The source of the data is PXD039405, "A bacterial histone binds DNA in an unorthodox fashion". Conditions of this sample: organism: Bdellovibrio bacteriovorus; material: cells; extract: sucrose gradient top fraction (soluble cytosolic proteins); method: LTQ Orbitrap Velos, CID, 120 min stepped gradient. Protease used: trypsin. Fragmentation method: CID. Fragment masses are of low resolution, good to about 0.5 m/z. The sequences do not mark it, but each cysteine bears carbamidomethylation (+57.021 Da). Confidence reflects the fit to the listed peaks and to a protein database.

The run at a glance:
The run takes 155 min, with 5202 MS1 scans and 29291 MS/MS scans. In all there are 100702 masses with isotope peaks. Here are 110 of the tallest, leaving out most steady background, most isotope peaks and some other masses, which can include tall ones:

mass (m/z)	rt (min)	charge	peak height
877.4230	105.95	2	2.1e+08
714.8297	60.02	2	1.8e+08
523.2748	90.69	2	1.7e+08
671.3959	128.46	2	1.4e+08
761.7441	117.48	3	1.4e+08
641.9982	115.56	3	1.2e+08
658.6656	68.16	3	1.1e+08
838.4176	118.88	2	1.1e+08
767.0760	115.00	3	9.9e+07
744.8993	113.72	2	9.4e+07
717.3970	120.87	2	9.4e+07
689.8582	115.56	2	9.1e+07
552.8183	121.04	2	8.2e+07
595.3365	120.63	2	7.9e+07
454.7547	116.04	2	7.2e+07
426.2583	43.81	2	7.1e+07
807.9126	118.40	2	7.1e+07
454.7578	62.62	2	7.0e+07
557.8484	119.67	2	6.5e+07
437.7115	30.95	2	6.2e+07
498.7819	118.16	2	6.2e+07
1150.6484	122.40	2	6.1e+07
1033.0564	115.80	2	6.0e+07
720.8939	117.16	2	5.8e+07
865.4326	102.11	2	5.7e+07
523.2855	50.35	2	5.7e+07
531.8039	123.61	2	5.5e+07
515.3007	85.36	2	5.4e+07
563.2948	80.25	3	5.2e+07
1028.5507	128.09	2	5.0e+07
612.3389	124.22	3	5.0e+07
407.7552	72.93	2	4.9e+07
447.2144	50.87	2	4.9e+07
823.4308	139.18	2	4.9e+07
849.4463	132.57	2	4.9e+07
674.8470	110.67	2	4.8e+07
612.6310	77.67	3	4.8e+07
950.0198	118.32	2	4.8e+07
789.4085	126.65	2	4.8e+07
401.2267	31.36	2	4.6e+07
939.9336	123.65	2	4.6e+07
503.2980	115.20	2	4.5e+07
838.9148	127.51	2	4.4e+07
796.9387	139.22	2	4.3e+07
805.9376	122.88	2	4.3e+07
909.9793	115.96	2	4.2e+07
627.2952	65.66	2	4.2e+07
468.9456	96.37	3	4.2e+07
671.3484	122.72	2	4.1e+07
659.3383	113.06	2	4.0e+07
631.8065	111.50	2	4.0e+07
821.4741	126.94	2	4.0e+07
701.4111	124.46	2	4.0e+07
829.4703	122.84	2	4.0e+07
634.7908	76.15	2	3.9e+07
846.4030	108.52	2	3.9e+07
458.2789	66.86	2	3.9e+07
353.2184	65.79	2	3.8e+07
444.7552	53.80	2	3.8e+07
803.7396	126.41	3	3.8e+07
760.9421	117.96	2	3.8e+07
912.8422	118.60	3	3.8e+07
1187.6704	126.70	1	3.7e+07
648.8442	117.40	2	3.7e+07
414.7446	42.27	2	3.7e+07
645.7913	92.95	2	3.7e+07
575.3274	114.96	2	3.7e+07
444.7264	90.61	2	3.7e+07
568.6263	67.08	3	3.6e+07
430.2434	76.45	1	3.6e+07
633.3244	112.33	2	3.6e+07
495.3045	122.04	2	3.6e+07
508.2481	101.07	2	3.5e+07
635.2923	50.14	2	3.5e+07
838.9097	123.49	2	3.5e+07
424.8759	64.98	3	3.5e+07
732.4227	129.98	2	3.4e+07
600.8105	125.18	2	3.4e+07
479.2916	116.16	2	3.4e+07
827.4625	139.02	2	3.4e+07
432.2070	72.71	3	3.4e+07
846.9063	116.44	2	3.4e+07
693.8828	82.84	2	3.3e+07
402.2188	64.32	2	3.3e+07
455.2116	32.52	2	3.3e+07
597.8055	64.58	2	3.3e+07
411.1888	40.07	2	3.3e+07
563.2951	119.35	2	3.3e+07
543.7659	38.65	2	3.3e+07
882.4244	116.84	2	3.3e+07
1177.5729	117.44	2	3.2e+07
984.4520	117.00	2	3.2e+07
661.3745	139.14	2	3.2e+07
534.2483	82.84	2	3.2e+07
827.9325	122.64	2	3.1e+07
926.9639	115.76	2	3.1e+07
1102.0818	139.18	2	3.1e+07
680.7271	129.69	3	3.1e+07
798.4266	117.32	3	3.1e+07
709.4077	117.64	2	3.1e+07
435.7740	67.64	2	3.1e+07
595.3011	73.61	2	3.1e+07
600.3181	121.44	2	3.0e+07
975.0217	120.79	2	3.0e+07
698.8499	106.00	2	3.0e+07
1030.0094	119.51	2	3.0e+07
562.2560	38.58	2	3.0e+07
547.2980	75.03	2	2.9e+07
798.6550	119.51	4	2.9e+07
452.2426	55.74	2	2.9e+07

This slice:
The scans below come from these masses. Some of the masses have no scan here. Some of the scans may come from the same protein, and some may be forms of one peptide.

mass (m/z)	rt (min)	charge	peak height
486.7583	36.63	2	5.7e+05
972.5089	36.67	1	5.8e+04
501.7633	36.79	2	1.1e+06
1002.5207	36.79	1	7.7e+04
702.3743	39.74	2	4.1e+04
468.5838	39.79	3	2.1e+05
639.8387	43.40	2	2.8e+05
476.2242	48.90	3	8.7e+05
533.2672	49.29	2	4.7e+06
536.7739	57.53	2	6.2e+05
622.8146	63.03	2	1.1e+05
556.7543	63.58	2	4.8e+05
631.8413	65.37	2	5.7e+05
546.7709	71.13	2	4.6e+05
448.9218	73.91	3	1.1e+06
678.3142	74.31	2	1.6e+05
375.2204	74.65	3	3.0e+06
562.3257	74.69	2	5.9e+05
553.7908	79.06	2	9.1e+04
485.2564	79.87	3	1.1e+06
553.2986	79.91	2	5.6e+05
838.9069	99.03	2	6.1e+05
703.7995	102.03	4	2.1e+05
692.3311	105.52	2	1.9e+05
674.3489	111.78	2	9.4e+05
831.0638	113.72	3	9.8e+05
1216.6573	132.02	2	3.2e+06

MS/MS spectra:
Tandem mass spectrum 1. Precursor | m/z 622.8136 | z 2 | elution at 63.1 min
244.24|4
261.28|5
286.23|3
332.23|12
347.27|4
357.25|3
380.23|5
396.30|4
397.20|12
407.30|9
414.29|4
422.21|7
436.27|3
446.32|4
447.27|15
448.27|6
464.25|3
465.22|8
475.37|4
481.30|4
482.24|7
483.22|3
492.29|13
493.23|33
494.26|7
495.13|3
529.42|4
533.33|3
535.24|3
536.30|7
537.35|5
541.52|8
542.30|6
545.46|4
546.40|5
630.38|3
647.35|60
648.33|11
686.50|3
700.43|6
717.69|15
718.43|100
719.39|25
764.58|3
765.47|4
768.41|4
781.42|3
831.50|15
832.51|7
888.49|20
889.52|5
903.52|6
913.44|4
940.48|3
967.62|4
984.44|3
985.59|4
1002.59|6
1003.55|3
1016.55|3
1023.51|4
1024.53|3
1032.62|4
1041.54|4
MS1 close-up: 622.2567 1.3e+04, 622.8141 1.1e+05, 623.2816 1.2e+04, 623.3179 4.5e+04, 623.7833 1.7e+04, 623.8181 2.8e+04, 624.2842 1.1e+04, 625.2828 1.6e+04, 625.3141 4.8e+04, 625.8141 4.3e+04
Suggested sequence: GANNGLASLDAGGK (prob. 0.99)
Ion assignments:
  261.28 y3
  332.23 y4
  447.27 y5
  647.35 y7
  718.43 y8
  831.50 y9
  888.49 y10
  1002.59 y11
  357.25 b4
  414.29 b5
  913.44 b10
  984.44 b11
  1041.54 b12
  244.24 y3-17
  630.38 y7-17
  700.43 y8-18
  407.30 y9-18^2
  985.59 y11-17
  396.30 b5-18
  397.20 b5-17
  781.42 b9-17
  1023.51 b12-18
  448.27 y5 13C
  648.33 y7 13C
  719.39 y8 13C
  832.51 y9 13C
  889.52 y10 13C
  1003.55 y11 13C

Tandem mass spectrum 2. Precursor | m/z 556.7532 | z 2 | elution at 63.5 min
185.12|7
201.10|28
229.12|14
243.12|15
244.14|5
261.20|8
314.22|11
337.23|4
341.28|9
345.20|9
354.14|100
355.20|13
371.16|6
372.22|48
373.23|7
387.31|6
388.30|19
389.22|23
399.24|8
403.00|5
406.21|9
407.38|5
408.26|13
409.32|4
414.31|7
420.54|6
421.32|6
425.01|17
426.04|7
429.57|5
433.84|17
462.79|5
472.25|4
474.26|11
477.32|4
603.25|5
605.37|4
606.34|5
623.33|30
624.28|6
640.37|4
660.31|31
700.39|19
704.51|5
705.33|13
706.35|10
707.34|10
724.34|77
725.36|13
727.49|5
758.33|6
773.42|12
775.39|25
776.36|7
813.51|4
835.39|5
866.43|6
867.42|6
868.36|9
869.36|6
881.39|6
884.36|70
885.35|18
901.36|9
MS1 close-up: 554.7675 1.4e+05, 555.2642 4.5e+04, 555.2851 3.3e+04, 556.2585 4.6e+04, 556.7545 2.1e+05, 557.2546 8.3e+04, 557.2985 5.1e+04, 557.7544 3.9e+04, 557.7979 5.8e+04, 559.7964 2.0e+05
Suggested sequence: DLCTNTFNK (prob. 0.85)
Ion assignments:
  261.20 y2
  408.26 y3
  623.33 y5
  724.34 y6
  884.36 y7
  229.12 b2
  389.22 b3
  705.33 b6
  243.12 y2-18
  605.37 y5-18
  606.34 y5-17
  707.34 y6-17
  866.43 y7-18
  433.84 y7-18^2
  371.16 b3-18
  472.25 b4-18
  835.39 b7-17
  201.10 a2
  409.32 y3 13C
  624.28 y5 13C
  725.36 y6 13C
  885.35 y7 13C

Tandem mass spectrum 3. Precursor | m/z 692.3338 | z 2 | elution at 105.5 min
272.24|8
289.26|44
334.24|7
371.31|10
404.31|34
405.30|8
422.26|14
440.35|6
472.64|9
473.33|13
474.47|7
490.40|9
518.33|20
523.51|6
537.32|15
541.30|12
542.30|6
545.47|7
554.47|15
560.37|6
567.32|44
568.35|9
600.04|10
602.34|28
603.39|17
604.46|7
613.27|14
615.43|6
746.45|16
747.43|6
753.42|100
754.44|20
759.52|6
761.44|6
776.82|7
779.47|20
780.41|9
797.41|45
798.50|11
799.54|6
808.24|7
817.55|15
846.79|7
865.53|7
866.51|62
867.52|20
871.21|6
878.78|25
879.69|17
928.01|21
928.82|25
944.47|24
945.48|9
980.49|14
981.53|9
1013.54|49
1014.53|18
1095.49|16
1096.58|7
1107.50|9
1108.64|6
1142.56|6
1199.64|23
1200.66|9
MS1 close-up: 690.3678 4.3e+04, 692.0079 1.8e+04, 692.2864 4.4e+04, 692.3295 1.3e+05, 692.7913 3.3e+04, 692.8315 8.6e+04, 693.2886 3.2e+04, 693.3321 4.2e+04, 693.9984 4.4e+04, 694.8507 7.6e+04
Suggested sequence: LAGEFLDAYN[+0.9840]NR (prob. 0.98)
Ion assignments:
  289.26 y2
  404.31 y3
  567.32 y4
  753.42 y6
  866.51 y7
  1013.54 y8
  1142.56 y9
  1199.64 y10
  371.31 b4
  518.33 b5
  746.45 b7
  817.55 b8
  980.49 b9
  1095.49 b10
  272.24 y2-17
  490.40 a5
  405.30 y3 13C
  568.35 y4 13C
  747.43 b7 13C
  754.44 y6 13C
  867.52 y7 13C
  981.53 b9 13C
  1014.53 y8 13C
  1096.58 b10 13C
  1200.66 y10 13C

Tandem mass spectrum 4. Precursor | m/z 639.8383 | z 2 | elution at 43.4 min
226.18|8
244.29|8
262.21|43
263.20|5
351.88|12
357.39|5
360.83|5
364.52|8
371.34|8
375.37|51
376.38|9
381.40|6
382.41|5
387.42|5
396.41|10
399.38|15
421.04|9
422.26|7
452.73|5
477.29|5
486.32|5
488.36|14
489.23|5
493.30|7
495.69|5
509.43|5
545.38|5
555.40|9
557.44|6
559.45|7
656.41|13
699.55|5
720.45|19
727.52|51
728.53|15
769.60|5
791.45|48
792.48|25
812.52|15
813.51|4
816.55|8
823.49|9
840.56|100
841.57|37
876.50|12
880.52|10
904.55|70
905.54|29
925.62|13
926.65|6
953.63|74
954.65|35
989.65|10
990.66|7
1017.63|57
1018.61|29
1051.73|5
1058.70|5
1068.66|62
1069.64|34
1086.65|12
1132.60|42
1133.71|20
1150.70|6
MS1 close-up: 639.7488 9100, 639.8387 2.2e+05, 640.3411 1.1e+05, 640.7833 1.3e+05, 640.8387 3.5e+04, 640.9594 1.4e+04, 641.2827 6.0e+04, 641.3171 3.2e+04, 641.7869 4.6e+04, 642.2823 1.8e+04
Suggested sequence: RIESSM[+15.9949]AIIDK (prob. 0.99)
Ion assignments:
  262.21 y2
  375.37 y3
  488.36 y4
  559.45 y5
  880.52 y8
  399.38 b3
  486.32 b4
  720.45 b6
  791.45 b7
  396.41 b7^2
  904.55 b8
  1017.63 b9
  1132.60 b10
  244.29 y2-18
  357.39 y3-18
  381.40 b3-18
  555.40 b5-18
  371.34 a3
  545.38 a5
  876.50 a8
  989.65 a9
  376.38 y3 13C
  489.23 y4 13C
  792.48 b7 13C
  905.54 b8 13C
  1018.61 b9 13C
  1133.71 b10 13C

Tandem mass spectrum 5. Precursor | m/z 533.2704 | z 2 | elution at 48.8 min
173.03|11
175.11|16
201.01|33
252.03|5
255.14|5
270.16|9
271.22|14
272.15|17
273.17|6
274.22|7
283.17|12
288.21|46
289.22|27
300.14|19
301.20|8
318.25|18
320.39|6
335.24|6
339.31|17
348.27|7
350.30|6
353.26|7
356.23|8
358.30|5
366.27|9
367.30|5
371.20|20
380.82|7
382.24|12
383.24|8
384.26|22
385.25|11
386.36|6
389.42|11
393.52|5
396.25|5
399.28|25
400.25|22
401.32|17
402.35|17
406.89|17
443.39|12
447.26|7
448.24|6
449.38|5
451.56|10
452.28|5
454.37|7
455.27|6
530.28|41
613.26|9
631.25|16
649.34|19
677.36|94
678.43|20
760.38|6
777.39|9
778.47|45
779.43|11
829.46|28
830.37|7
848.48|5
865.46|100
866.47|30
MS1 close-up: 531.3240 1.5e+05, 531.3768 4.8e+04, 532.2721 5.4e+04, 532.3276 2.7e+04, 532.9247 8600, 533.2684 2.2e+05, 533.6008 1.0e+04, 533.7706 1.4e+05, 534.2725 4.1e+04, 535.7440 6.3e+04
Suggested sequence: AESTFIQNR (prob. 0.99)
Ion assignments:
  175.11 y1
  530.28 y4
  677.36 y5
  339.31 y5^2
  778.47 y6
  865.46 y7
  201.01 b2
  288.21 b3
  649.34 b6
  777.39 b7
  271.22 y2-18
  272.15 y2-17
  399.28 y3-18
  848.48 y7-17
  270.16 b3-18
  371.20 b4-18
  631.25 b6-18
  173.03 a2
  678.43 y5 13C
  779.43 y6 13C
  866.47 y7 13C

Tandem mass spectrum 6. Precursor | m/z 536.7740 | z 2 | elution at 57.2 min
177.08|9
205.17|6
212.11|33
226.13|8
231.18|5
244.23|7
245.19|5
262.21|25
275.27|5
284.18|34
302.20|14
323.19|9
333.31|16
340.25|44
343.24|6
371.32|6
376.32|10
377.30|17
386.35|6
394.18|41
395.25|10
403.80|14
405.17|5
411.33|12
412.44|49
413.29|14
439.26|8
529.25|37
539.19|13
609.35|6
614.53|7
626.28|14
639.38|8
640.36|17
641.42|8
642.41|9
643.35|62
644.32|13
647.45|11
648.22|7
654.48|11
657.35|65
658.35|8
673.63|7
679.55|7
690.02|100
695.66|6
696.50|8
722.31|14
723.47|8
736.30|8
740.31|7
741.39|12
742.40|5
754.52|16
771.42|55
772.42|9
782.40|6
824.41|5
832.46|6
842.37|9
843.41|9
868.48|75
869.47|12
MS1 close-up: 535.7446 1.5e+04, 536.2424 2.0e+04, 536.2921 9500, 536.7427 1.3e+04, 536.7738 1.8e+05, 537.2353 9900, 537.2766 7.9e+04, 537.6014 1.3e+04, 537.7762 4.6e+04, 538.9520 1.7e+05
Suggested sequence: GFPNQVPADK (prob. 0.99)
Ion assignments:
  262.21 y2
  333.31 y3
  529.25 y5
  657.35 y6
  771.42 y7
  386.35 y7^2
  868.48 y8
  205.17 b2
  302.20 b3
  643.35 b6
  740.31 b7
  244.23 y2-18
  639.38 y6-18
  640.36 y6-17
  284.18 b3-18
  626.28 b6-17
  722.31 b7-18
  177.08 a2
  641.42 y6-17 13C
  644.32 b6 13C
  658.35 y6 13C
  772.42 y7 13C
  869.47 y8 13C

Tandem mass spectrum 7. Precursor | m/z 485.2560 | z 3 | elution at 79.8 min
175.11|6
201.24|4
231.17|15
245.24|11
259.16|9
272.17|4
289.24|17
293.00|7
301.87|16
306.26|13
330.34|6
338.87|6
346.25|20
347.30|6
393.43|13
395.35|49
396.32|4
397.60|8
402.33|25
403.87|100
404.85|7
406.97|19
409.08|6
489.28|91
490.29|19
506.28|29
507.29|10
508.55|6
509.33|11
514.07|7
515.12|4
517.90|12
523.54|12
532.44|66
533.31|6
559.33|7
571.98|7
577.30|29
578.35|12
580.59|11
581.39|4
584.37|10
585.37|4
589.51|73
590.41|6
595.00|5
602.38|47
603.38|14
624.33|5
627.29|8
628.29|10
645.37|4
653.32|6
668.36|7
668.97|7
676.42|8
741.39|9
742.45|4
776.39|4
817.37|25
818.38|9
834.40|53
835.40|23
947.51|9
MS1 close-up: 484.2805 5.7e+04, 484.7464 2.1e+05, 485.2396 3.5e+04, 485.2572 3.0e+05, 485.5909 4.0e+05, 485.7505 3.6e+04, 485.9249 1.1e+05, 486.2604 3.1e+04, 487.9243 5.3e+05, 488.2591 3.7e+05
Suggested sequence: EFNNHPILSLNR (prob. 0.99)
Ion assignments:
  175.11 y1
  289.24 y2
  402.33 y3
  489.28 y4
  245.24 y4^2
  602.38 y5
  301.87 y5^2
  406.97 y7^2
  532.44 y9^2
  589.51 y10^2
  393.43 y10^3
  272.17 y2-17
  584.37 y5-18
  523.54 y9-18^2
  580.59 y10-18^2
  259.16 b2-18
  624.33 b5-18
  834.40 b7-18
  947.51 b8-18
  517.90 b9-18^2
  490.29 y4 13C
  603.38 y5 13C
  835.40 b7-18 13C

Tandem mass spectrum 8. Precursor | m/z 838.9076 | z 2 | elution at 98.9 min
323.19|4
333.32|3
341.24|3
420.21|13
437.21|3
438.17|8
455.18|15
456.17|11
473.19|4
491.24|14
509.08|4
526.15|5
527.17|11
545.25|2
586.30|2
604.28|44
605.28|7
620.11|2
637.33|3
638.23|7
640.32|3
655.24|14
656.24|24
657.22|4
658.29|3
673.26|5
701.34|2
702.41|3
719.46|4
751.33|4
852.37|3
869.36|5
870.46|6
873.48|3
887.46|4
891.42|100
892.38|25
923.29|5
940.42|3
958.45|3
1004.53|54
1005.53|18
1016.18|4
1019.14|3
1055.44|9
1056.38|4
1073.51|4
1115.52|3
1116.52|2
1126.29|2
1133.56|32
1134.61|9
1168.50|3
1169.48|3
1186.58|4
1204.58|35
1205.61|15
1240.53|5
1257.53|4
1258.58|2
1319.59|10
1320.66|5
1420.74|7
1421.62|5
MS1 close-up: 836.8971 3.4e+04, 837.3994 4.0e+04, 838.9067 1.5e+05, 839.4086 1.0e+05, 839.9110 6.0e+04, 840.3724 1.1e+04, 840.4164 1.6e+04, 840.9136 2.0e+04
Suggested sequence: QGATDAEITADLASASR (prob. 0.99)
Ion assignments:
  333.32 y3
  420.21 y4
  491.24 y5
  604.28 y6
  719.46 y7
  891.42 y9
  1004.53 y10
  1133.56 y11
  1204.58 y12
  1319.59 y13
  1420.74 y14
  673.26 b7
  887.46 b9
  958.45 b10
  1073.51 b11
  1257.53 b13
  586.30 y6-18
  701.34 y7-18
  873.48 y9-18
  1115.52 y11-18
  341.24 b4-17
  455.18 b5-18
  526.15 b6-18
  527.17 b6-17
  655.24 b7-18
  656.24 b7-17
  869.36 b9-18
  870.46 b9-17
  940.42 b10-18
  1055.44 b11-18
  1168.50 b12-18
  1240.53 b13-17
  605.28 y6 13C
  657.22 b7-17 13C
  892.38 y9 13C
  1005.53 y10 13C
  1134.61 y11 13C
  1205.61 y12 13C
  1258.58 b13 13C
  1320.66 y13 13C
  1421.62 y14 13C

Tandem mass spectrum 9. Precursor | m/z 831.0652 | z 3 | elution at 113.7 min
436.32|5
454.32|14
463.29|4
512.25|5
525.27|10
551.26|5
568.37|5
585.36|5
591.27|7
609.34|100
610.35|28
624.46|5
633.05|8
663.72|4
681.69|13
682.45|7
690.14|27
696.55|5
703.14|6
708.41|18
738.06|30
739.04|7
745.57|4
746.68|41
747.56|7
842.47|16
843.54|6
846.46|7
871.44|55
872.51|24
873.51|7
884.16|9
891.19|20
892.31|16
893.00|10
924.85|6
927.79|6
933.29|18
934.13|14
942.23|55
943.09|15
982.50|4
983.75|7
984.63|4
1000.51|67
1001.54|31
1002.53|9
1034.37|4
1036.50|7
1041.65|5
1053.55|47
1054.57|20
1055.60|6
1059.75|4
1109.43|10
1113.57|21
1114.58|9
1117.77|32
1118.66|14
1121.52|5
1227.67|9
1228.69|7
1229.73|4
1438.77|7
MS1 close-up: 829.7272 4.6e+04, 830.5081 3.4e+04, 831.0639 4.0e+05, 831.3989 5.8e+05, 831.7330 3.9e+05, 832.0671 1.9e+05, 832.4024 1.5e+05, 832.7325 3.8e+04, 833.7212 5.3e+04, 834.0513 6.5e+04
Suggested sequence: KEPGLADMPNPNNLEYVPSYDK (prob. 0.99)
Ion assignments:
  512.25 y4
  609.34 y5
  708.41 y6
  871.44 y7
  436.32 y7^2
  1000.51 y8
  1113.57 y9
  1227.67 y10
  1438.77 y12
  891.19 y15^2
  1117.77 y20^2
  525.27 b5
  842.47 b8
  1053.55 b10
  633.05 b12^2
  690.14 b13^2
  746.68 b14^2
  942.23 b17^2
  591.27 y5-18
  982.50 y8-18
  1036.50 b10-17
  568.37 a6
  610.35 y5 13C
  843.54 b8 13C
  872.51 y7 13C
  1001.54 y8 13C
  1054.57 b10 13C
  1114.58 y9 13C
  1228.69 y10 13C

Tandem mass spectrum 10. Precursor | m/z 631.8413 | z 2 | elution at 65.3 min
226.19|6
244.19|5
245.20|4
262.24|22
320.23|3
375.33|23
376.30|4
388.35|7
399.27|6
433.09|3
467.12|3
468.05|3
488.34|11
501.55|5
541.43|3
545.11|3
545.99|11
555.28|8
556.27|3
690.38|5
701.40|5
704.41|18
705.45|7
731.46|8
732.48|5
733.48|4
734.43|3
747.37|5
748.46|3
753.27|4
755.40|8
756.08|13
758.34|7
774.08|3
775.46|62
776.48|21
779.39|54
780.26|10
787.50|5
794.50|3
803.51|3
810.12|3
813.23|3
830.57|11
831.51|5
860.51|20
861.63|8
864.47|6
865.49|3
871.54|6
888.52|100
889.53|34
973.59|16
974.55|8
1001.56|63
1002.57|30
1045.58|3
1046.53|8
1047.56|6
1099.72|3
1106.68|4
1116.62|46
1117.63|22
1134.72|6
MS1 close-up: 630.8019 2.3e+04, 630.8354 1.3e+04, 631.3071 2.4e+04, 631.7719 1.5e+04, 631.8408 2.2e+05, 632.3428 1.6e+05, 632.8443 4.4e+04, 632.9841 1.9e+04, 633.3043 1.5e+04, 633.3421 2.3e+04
Against scan 4, the neutral mass is about 15.99 Da lighter. Shared peaks include scan 4's b3, y2, y3 and y4. Moved by the same mass: scan 4's b6 to 704.41, b7 to 775.46, b8 to 888.52, b9 to 1001.56, b10 to 1116.62.
Suggested sequence: RIESSMAIIDK (prob. 0.99)
Ion assignments:
  262.24 y2
  375.33 y3
  488.34 y4
  690.38 y6
  864.47 y8
  1106.68 y10
  399.27 b3
  704.41 b6
  775.46 b7
  888.52 b8
  1001.56 b9
  1116.62 b10
  244.19 y2-18
  541.43 y5-18
  555.28 b5-18
  758.34 b7-17
  871.54 b8-17
  860.51 a8
  973.59 a9
  376.30 y3 13C
  705.45 b6 13C
  776.48 b7 13C
  865.49 y8 13C
  889.53 b8 13C
  1002.57 b9 13C
  1117.63 b10 13C

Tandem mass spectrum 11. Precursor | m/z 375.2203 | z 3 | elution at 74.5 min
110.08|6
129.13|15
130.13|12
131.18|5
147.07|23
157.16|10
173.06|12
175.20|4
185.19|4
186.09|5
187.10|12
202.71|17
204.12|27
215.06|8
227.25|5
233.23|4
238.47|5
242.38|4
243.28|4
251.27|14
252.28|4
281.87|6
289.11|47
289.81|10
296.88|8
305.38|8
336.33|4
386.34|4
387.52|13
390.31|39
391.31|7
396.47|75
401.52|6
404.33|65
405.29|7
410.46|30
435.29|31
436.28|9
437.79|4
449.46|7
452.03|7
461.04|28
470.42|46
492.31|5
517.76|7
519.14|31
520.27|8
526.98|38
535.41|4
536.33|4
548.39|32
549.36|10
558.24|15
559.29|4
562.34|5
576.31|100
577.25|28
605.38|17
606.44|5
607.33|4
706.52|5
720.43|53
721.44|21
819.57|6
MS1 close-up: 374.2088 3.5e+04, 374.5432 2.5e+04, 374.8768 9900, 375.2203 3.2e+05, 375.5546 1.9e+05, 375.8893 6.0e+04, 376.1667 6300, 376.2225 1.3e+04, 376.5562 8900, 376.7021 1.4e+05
Suggested sequence: ALHLIGDVTGK (prob. 0.99)
Ion assignments:
  147.07 y1
  204.12 y2
  404.33 y4
  202.71 y4^2
  519.14 y5
  576.31 y6
  289.11 y6^2
  470.42 y9^2
  526.98 y10^2
  185.19 b2
  435.29 b4
  548.39 b5
  605.38 b6
  720.43 b7
  819.57 b8
  410.46 b8^2
  461.04 b9^2
  129.13 y1-18
  186.09 y2-18
  187.10 y2-17
  386.34 y4-18
  251.27 y5-18^2
  157.16 a2
  110.08 imm(H)
  405.29 y4 13C
  436.28 b4 13C
  520.27 y5 13C
  549.36 b5 13C
  577.25 y6 13C
  606.44 b6 13C
  721.44 b7 13C

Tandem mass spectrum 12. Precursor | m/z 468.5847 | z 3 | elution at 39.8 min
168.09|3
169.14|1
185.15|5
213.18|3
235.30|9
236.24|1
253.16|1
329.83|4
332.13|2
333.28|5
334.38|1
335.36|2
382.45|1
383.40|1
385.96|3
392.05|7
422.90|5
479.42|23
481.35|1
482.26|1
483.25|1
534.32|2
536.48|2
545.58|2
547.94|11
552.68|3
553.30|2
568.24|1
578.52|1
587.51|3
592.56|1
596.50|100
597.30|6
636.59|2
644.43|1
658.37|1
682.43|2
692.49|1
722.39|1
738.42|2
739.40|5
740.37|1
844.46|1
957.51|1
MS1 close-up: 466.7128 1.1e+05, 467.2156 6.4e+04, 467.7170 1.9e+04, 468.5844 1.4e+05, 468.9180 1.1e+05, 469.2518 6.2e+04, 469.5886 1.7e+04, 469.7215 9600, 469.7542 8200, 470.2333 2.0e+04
Suggested sequence: VLPHLGESTHGRT (prob. 0.99)
Ion assignments:
  333.28 y3
  235.30 y4^2
  329.83 y6^2
  422.90 y8^2
  479.42 y9^2
  547.94 y10^2
  596.50 y11^2
  213.18 b2
  553.30 y5-18
  587.51 y11-18^2
  185.15 a2

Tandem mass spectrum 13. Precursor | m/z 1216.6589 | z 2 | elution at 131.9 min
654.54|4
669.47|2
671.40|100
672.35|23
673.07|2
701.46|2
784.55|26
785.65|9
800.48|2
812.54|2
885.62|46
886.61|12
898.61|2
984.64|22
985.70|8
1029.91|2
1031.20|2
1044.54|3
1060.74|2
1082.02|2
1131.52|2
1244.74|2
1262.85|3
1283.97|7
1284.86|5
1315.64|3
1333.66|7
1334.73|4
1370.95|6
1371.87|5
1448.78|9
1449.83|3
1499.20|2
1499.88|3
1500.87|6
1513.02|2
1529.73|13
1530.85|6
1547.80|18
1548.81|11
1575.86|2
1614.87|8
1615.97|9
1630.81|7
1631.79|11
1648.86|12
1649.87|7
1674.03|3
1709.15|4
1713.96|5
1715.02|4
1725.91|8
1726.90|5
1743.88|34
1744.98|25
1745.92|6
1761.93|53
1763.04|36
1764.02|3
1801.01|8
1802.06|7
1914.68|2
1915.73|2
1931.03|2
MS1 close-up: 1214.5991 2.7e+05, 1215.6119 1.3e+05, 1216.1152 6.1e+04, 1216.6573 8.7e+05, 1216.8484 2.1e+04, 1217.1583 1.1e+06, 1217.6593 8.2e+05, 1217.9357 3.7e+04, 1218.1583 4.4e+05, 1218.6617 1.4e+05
Suggested sequence: no peptide assigned

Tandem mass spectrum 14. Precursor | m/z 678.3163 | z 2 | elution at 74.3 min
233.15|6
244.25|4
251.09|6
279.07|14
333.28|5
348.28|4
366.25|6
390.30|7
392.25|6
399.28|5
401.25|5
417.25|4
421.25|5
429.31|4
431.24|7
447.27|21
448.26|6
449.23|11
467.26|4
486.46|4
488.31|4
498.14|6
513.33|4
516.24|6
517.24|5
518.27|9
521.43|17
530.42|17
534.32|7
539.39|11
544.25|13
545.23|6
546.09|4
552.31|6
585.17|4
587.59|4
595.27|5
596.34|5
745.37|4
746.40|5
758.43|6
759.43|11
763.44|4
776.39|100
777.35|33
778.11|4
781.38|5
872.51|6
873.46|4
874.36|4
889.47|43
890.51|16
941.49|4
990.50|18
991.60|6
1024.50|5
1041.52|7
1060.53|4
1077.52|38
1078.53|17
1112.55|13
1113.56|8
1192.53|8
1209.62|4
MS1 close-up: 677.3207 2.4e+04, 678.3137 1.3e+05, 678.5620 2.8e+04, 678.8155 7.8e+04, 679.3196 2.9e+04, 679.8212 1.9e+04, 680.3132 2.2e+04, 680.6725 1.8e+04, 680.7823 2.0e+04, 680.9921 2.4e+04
Suggested sequence: YDSTLNSGAGGWK (prob. 0.99)
Ion assignments:
  333.28 y2
  390.30 y3
  447.27 y4
  518.27 y5
  776.39 y8
  889.47 y9
  990.50 y10
  1077.52 y11
  539.39 y11^2
  279.07 b2
  366.25 b3
  467.26 b4
  781.38 b7
  1209.62 b12
  429.31 y4-18
  758.43 y8-18
  759.43 y8-17
  872.51 y9-17
  1060.53 y11-17
  530.42 y11-18^2
  449.23 b4-18
  251.09 a2
  552.31 a5
  448.26 y4 13C
  777.35 y8 13C
  873.46 y9-17 13C
  890.51 y9 13C
  991.60 y10 13C
  1078.53 y11 13C

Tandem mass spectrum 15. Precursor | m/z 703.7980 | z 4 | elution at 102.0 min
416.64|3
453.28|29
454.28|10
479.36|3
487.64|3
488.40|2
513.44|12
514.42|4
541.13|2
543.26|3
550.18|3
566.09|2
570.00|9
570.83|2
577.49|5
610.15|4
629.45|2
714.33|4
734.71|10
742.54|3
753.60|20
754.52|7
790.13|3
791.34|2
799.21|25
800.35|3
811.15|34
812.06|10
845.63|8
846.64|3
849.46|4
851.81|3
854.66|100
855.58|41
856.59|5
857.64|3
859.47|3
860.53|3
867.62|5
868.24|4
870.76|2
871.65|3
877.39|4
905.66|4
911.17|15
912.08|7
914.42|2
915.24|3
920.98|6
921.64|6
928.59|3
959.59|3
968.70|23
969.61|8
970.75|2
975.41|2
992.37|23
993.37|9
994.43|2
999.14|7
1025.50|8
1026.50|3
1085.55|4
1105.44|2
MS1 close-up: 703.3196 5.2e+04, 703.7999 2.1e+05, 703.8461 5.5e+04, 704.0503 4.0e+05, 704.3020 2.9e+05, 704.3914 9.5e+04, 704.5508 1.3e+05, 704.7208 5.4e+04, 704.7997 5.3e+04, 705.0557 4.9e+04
Suggested sequence: SPQDDNGYDISDYQDIHHEFGTMK (prob. 0.90)
Ion assignments:
  849.46 y7
  753.60 y12^2
  811.15 y13^2
  854.66 y14^2
  570.00 y14^3
  911.17 y15^2
  968.70 y16^2
  543.26 b5
  714.33 b7
  877.39 b8
  992.37 b9
  1105.44 b10
  993.37 b9 13C

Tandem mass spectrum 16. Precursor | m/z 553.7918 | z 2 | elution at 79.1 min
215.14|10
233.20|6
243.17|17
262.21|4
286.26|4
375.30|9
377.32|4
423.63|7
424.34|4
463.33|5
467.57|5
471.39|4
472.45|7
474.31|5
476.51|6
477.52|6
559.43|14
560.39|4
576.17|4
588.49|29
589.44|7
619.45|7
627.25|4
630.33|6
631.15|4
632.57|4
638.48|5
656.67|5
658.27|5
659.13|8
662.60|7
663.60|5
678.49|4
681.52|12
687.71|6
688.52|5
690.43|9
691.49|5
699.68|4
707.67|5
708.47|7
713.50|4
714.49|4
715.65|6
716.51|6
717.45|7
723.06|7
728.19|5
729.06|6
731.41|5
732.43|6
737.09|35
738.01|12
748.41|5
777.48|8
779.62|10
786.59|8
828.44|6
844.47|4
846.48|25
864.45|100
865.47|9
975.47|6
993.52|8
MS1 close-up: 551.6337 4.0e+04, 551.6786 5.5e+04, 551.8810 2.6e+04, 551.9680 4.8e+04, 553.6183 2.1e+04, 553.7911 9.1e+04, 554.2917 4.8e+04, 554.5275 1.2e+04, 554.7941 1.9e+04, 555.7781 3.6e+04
Against scan 10, the neutral mass is about 156.10 Da lighter. Recurring here: scan 10's y2, y3, y6 and y8. Moved by the same mass: that scan's b3 to 243.17 (b2 here), b7 to 619.45 (b6 here), b8 to 732.43 (b7 here).
Suggested sequence: IESSMAIIDK (prob. 0.99)
Ion assignments:
  262.21 y2
  375.30 y3
  559.43 y5
  690.43 y6
  777.48 y7
  864.45 y8
  993.52 y9
  243.17 b2
  619.45 b6
  732.43 b7
  471.39 y4-17
  846.48 y8-18
  975.47 y9-18
  714.49 b7-18
  215.14 a2
  560.39 y5 13C
  691.49 y6 13C
  865.47 y8 13C

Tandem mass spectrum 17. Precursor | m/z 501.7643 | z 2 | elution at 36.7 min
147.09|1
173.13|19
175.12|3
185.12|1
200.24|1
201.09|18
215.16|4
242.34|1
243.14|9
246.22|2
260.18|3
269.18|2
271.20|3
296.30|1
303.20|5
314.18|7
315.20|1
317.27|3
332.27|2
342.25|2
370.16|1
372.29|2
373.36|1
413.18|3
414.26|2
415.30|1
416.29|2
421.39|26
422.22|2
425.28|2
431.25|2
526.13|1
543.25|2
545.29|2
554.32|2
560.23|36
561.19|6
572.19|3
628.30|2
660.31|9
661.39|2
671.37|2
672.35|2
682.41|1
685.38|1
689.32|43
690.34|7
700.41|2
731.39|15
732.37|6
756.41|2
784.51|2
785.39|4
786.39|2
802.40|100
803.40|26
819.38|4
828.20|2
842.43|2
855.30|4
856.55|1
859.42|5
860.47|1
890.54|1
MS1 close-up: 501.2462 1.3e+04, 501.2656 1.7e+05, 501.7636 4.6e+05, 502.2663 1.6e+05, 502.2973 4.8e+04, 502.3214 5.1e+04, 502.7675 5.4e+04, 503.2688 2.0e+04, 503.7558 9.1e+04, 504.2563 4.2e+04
Suggested sequence: TVLEEQQR (prob. 0.99)
Ion assignments:
  175.12 y1
  303.20 y2
  431.25 y3
  560.23 y4
  689.32 y5
  802.40 y6
  201.09 b2
  314.18 b3
  572.19 b5
  413.18 y3-18
  785.39 y6-17
  425.28 b4-18
  554.32 b5-18
  173.13 a2
  561.19 y4 13C
  690.34 y5 13C
  786.39 y6-17 13C
  803.40 y6 13C

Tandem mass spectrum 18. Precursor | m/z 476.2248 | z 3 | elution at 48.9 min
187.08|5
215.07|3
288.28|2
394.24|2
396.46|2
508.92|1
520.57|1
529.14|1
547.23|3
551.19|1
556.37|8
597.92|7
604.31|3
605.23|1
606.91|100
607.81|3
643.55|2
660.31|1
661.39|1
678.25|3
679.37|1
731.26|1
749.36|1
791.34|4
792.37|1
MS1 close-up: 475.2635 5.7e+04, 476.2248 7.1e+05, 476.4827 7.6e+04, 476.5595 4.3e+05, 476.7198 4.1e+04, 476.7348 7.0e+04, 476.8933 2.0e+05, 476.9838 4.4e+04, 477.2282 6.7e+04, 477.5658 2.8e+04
Suggested sequence: unidentified

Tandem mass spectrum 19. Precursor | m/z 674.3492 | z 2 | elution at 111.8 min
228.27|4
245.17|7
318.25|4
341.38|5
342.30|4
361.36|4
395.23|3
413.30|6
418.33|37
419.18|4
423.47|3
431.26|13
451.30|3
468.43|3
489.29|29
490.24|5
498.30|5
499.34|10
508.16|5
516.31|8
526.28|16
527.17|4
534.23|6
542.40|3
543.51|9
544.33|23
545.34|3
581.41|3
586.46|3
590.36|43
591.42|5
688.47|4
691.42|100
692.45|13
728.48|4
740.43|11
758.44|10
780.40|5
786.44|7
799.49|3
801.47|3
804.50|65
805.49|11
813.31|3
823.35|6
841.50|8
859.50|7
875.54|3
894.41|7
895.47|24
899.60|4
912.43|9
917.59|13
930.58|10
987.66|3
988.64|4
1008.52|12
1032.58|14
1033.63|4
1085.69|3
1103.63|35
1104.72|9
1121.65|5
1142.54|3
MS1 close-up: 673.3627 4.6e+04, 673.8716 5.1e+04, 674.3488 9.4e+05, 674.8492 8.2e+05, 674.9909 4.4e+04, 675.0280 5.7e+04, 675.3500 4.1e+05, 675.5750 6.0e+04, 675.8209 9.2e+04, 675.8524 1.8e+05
Suggested sequence: LMADLITTAGADR (prob. 0.50); alternatively LMADLLTTAGADR (prob. 0.50)
Ion assignments for the leading candidate:
  361.36 y3
  418.33 y4
  489.29 y5
  590.36 y6
  691.42 y7
  804.50 y8
  917.59 y9
  1032.58 y10
  1103.63 y11
  245.17 b2
  431.26 b4
  544.33 b5
  758.44 b7
  859.50 b8
  930.58 b9
  987.66 b10
  786.44 y8-18
  899.60 y9-18
  1085.69 y11-18
  543.51 y11-18^2
  413.30 b4-18
  526.28 b5-18
  740.43 b7-18
  841.50 b8-18
  516.31 a5
  419.18 y4 13C
  490.24 y5 13C
  527.17 b5-18 13C
  545.34 b5 13C
  591.42 y6 13C
  692.45 y7 13C
  805.49 y8 13C
  1033.63 y10 13C
  1104.72 y11 13C

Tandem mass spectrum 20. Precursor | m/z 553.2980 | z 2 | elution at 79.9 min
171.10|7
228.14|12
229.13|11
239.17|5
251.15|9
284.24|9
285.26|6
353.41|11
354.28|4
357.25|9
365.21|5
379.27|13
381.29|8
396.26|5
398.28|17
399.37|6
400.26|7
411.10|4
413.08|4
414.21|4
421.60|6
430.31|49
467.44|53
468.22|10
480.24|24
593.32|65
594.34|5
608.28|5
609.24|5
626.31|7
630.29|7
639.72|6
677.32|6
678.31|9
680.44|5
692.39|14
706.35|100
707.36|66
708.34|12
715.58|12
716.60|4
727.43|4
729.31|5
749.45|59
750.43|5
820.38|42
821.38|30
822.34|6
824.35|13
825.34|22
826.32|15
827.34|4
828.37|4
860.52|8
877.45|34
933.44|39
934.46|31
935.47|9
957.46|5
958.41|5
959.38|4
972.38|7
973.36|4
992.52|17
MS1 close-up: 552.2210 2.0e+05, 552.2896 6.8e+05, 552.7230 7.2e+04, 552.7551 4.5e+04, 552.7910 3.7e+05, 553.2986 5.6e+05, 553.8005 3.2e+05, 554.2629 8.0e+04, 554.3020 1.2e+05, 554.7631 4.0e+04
Suggested sequence: IDQGVLTTMK (prob. 0.99)
Ion assignments:
  379.27 y3
  480.24 y4
  593.32 y5
  692.39 y6
  749.45 y7
  877.45 y8
  992.52 y9
  229.13 b2
  357.25 b3
  414.21 b4
  626.31 b6
  727.43 b7
  860.52 y8-17
  396.26 b4-18
  608.28 b6-18
  594.34 y5 13C
  750.43 y7 13C

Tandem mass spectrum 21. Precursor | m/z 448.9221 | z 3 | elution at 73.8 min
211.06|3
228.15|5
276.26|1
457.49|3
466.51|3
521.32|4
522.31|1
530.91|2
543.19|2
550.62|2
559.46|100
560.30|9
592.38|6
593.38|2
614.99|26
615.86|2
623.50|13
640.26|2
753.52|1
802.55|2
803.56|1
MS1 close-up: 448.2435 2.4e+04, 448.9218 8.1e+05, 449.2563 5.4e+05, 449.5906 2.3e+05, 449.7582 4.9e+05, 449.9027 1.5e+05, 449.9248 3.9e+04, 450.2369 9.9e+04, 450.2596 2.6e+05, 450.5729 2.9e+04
Suggested sequence: VQGEEPLAVFKK (prob. 0.99)
Ion assignments:
  521.32 y4
  592.38 y5
  802.55 y7
  466.51 y8^2
  559.46 y10^2
  623.50 y11^2
  228.15 b2
  640.26 b6
  457.49 y8-18^2
  211.06 b2-17
  522.31 y4 13C
  593.38 y5 13C
  803.56 y7 13C

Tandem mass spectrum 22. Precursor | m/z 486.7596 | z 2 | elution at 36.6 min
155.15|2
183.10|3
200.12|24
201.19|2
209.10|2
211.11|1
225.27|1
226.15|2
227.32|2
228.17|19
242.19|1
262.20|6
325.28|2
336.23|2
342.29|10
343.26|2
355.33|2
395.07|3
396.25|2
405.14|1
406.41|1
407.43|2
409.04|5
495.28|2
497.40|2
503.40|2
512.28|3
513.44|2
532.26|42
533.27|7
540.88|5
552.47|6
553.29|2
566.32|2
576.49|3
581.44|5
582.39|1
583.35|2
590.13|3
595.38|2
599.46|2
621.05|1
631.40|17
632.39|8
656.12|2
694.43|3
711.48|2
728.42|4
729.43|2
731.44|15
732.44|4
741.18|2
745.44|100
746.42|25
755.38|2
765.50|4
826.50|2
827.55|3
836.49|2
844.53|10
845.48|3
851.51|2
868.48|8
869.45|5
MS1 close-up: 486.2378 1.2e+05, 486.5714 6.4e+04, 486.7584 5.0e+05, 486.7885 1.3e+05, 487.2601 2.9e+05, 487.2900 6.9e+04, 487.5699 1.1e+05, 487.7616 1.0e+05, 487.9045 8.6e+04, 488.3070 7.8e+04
Suggested sequence: NINVAAQDK (prob. 0.99)
Ion assignments:
  262.20 y2
  532.26 y5
  631.40 y6
  745.44 y7
  228.17 b2
  342.29 b3
  512.28 b5
  583.35 b6
  826.50 b8
  728.42 y7-17
  325.28 b3-17
  495.28 b5-17
  694.43 b7-17
  200.12 a2
  533.27 y5 13C
  632.39 y6 13C
  729.43 y7-17 13C
  746.42 y7 13C

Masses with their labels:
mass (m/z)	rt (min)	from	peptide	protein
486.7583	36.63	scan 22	NINVAAQDK	malA
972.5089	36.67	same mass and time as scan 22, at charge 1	NINVAAQDK	malA
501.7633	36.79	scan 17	TVLEEQQR	HD-GYP domain-containing protein (Q6MM79)
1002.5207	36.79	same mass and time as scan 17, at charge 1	TVLEEQQR	HD-GYP domain-containing protein (Q6MM79)
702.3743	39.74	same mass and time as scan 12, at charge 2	VLPHLGESTHGRT	chey
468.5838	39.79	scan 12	VLPHLGESTHGRT	chey
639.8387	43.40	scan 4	RIESSM[+15.9949]AIIDK	prs
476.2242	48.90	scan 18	unlabelled	-
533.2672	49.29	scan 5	AESTFIQNR	HD-GYP domain-containing protein (Q6MM79)
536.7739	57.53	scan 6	GFPNQVPADK	HD-GYP domain-containing protein (Q6MM79)
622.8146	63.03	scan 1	GANNGLASLDAGGK	Cell wall surface anchor family protein (Q6MKF5)
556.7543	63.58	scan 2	DLCTNTFNK	malA
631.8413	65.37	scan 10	RIESSMAIIDK	prs
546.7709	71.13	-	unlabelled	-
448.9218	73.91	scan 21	VQGEEPLAVFKK	rpsG
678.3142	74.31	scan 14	YDSTLNSGAGGWK	Cell wall surface anchor family protein (Q6MKF5)
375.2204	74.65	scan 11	ALHLIGDVTGK	prs
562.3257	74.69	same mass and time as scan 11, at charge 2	ALHLIGDVTGK	prs
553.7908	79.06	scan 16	IESSMAIIDK	prs
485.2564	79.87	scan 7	EFNNHPILSLNR	HD-GYP domain-containing protein (Q6MM79)
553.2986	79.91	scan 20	IDQGVLTTMK	HD-GYP domain-containing protein (Q6MM79)
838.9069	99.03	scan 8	QGATDAEITADLASASR	malA
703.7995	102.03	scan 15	SPQDDNGYDISDYQDIHHEFGTMK	malA
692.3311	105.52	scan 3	LAGEFLDAYN[+0.9840]NR	rpsG
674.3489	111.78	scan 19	LMADLITTAGADR (I or L uncertain)	prs
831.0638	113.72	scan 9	KEPGLADMPNPNNLEYVPSYDK	malA
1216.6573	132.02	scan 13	unlabelled	-

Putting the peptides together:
- Scans 1 and 14: 2 peptides of Cell wall surface anchor family protein (Bd2439, Q6MKF5). These scans cover residues 308-321 and 385-397 of its 1107 residues.
- Scans 2, 8, 9, 15 and 22: 5 peptides of Alpha-amylase (malA, Q6MKU9). These scans cover residues 59-82, 209-230, 243-251, 398-414 and 446-454 of its 557 residues.
- Scans 3 and 21: 2 peptides of Small ribosomal subunit protein uS7 (rpsG, Q6MJ12). These scans cover residues 54-65 and 121-132 of its 157 residues.
- Scans 4, 10, 11, 16 and 19: 4 peptides of Ribose-phosphate pyrophosphokinase (prs, Q6MJR5). These scans cover residues 112-124, 185-195 and 205-215 of its 315 residues.
- Scans 5, 6, 7, 17 and 20: 5 peptides of HD-GYP domain-containing protein (Bd1762, Q6MM79). These scans cover residues 187-195, 342-361, 388-397 and 411-420 of its 457 residues.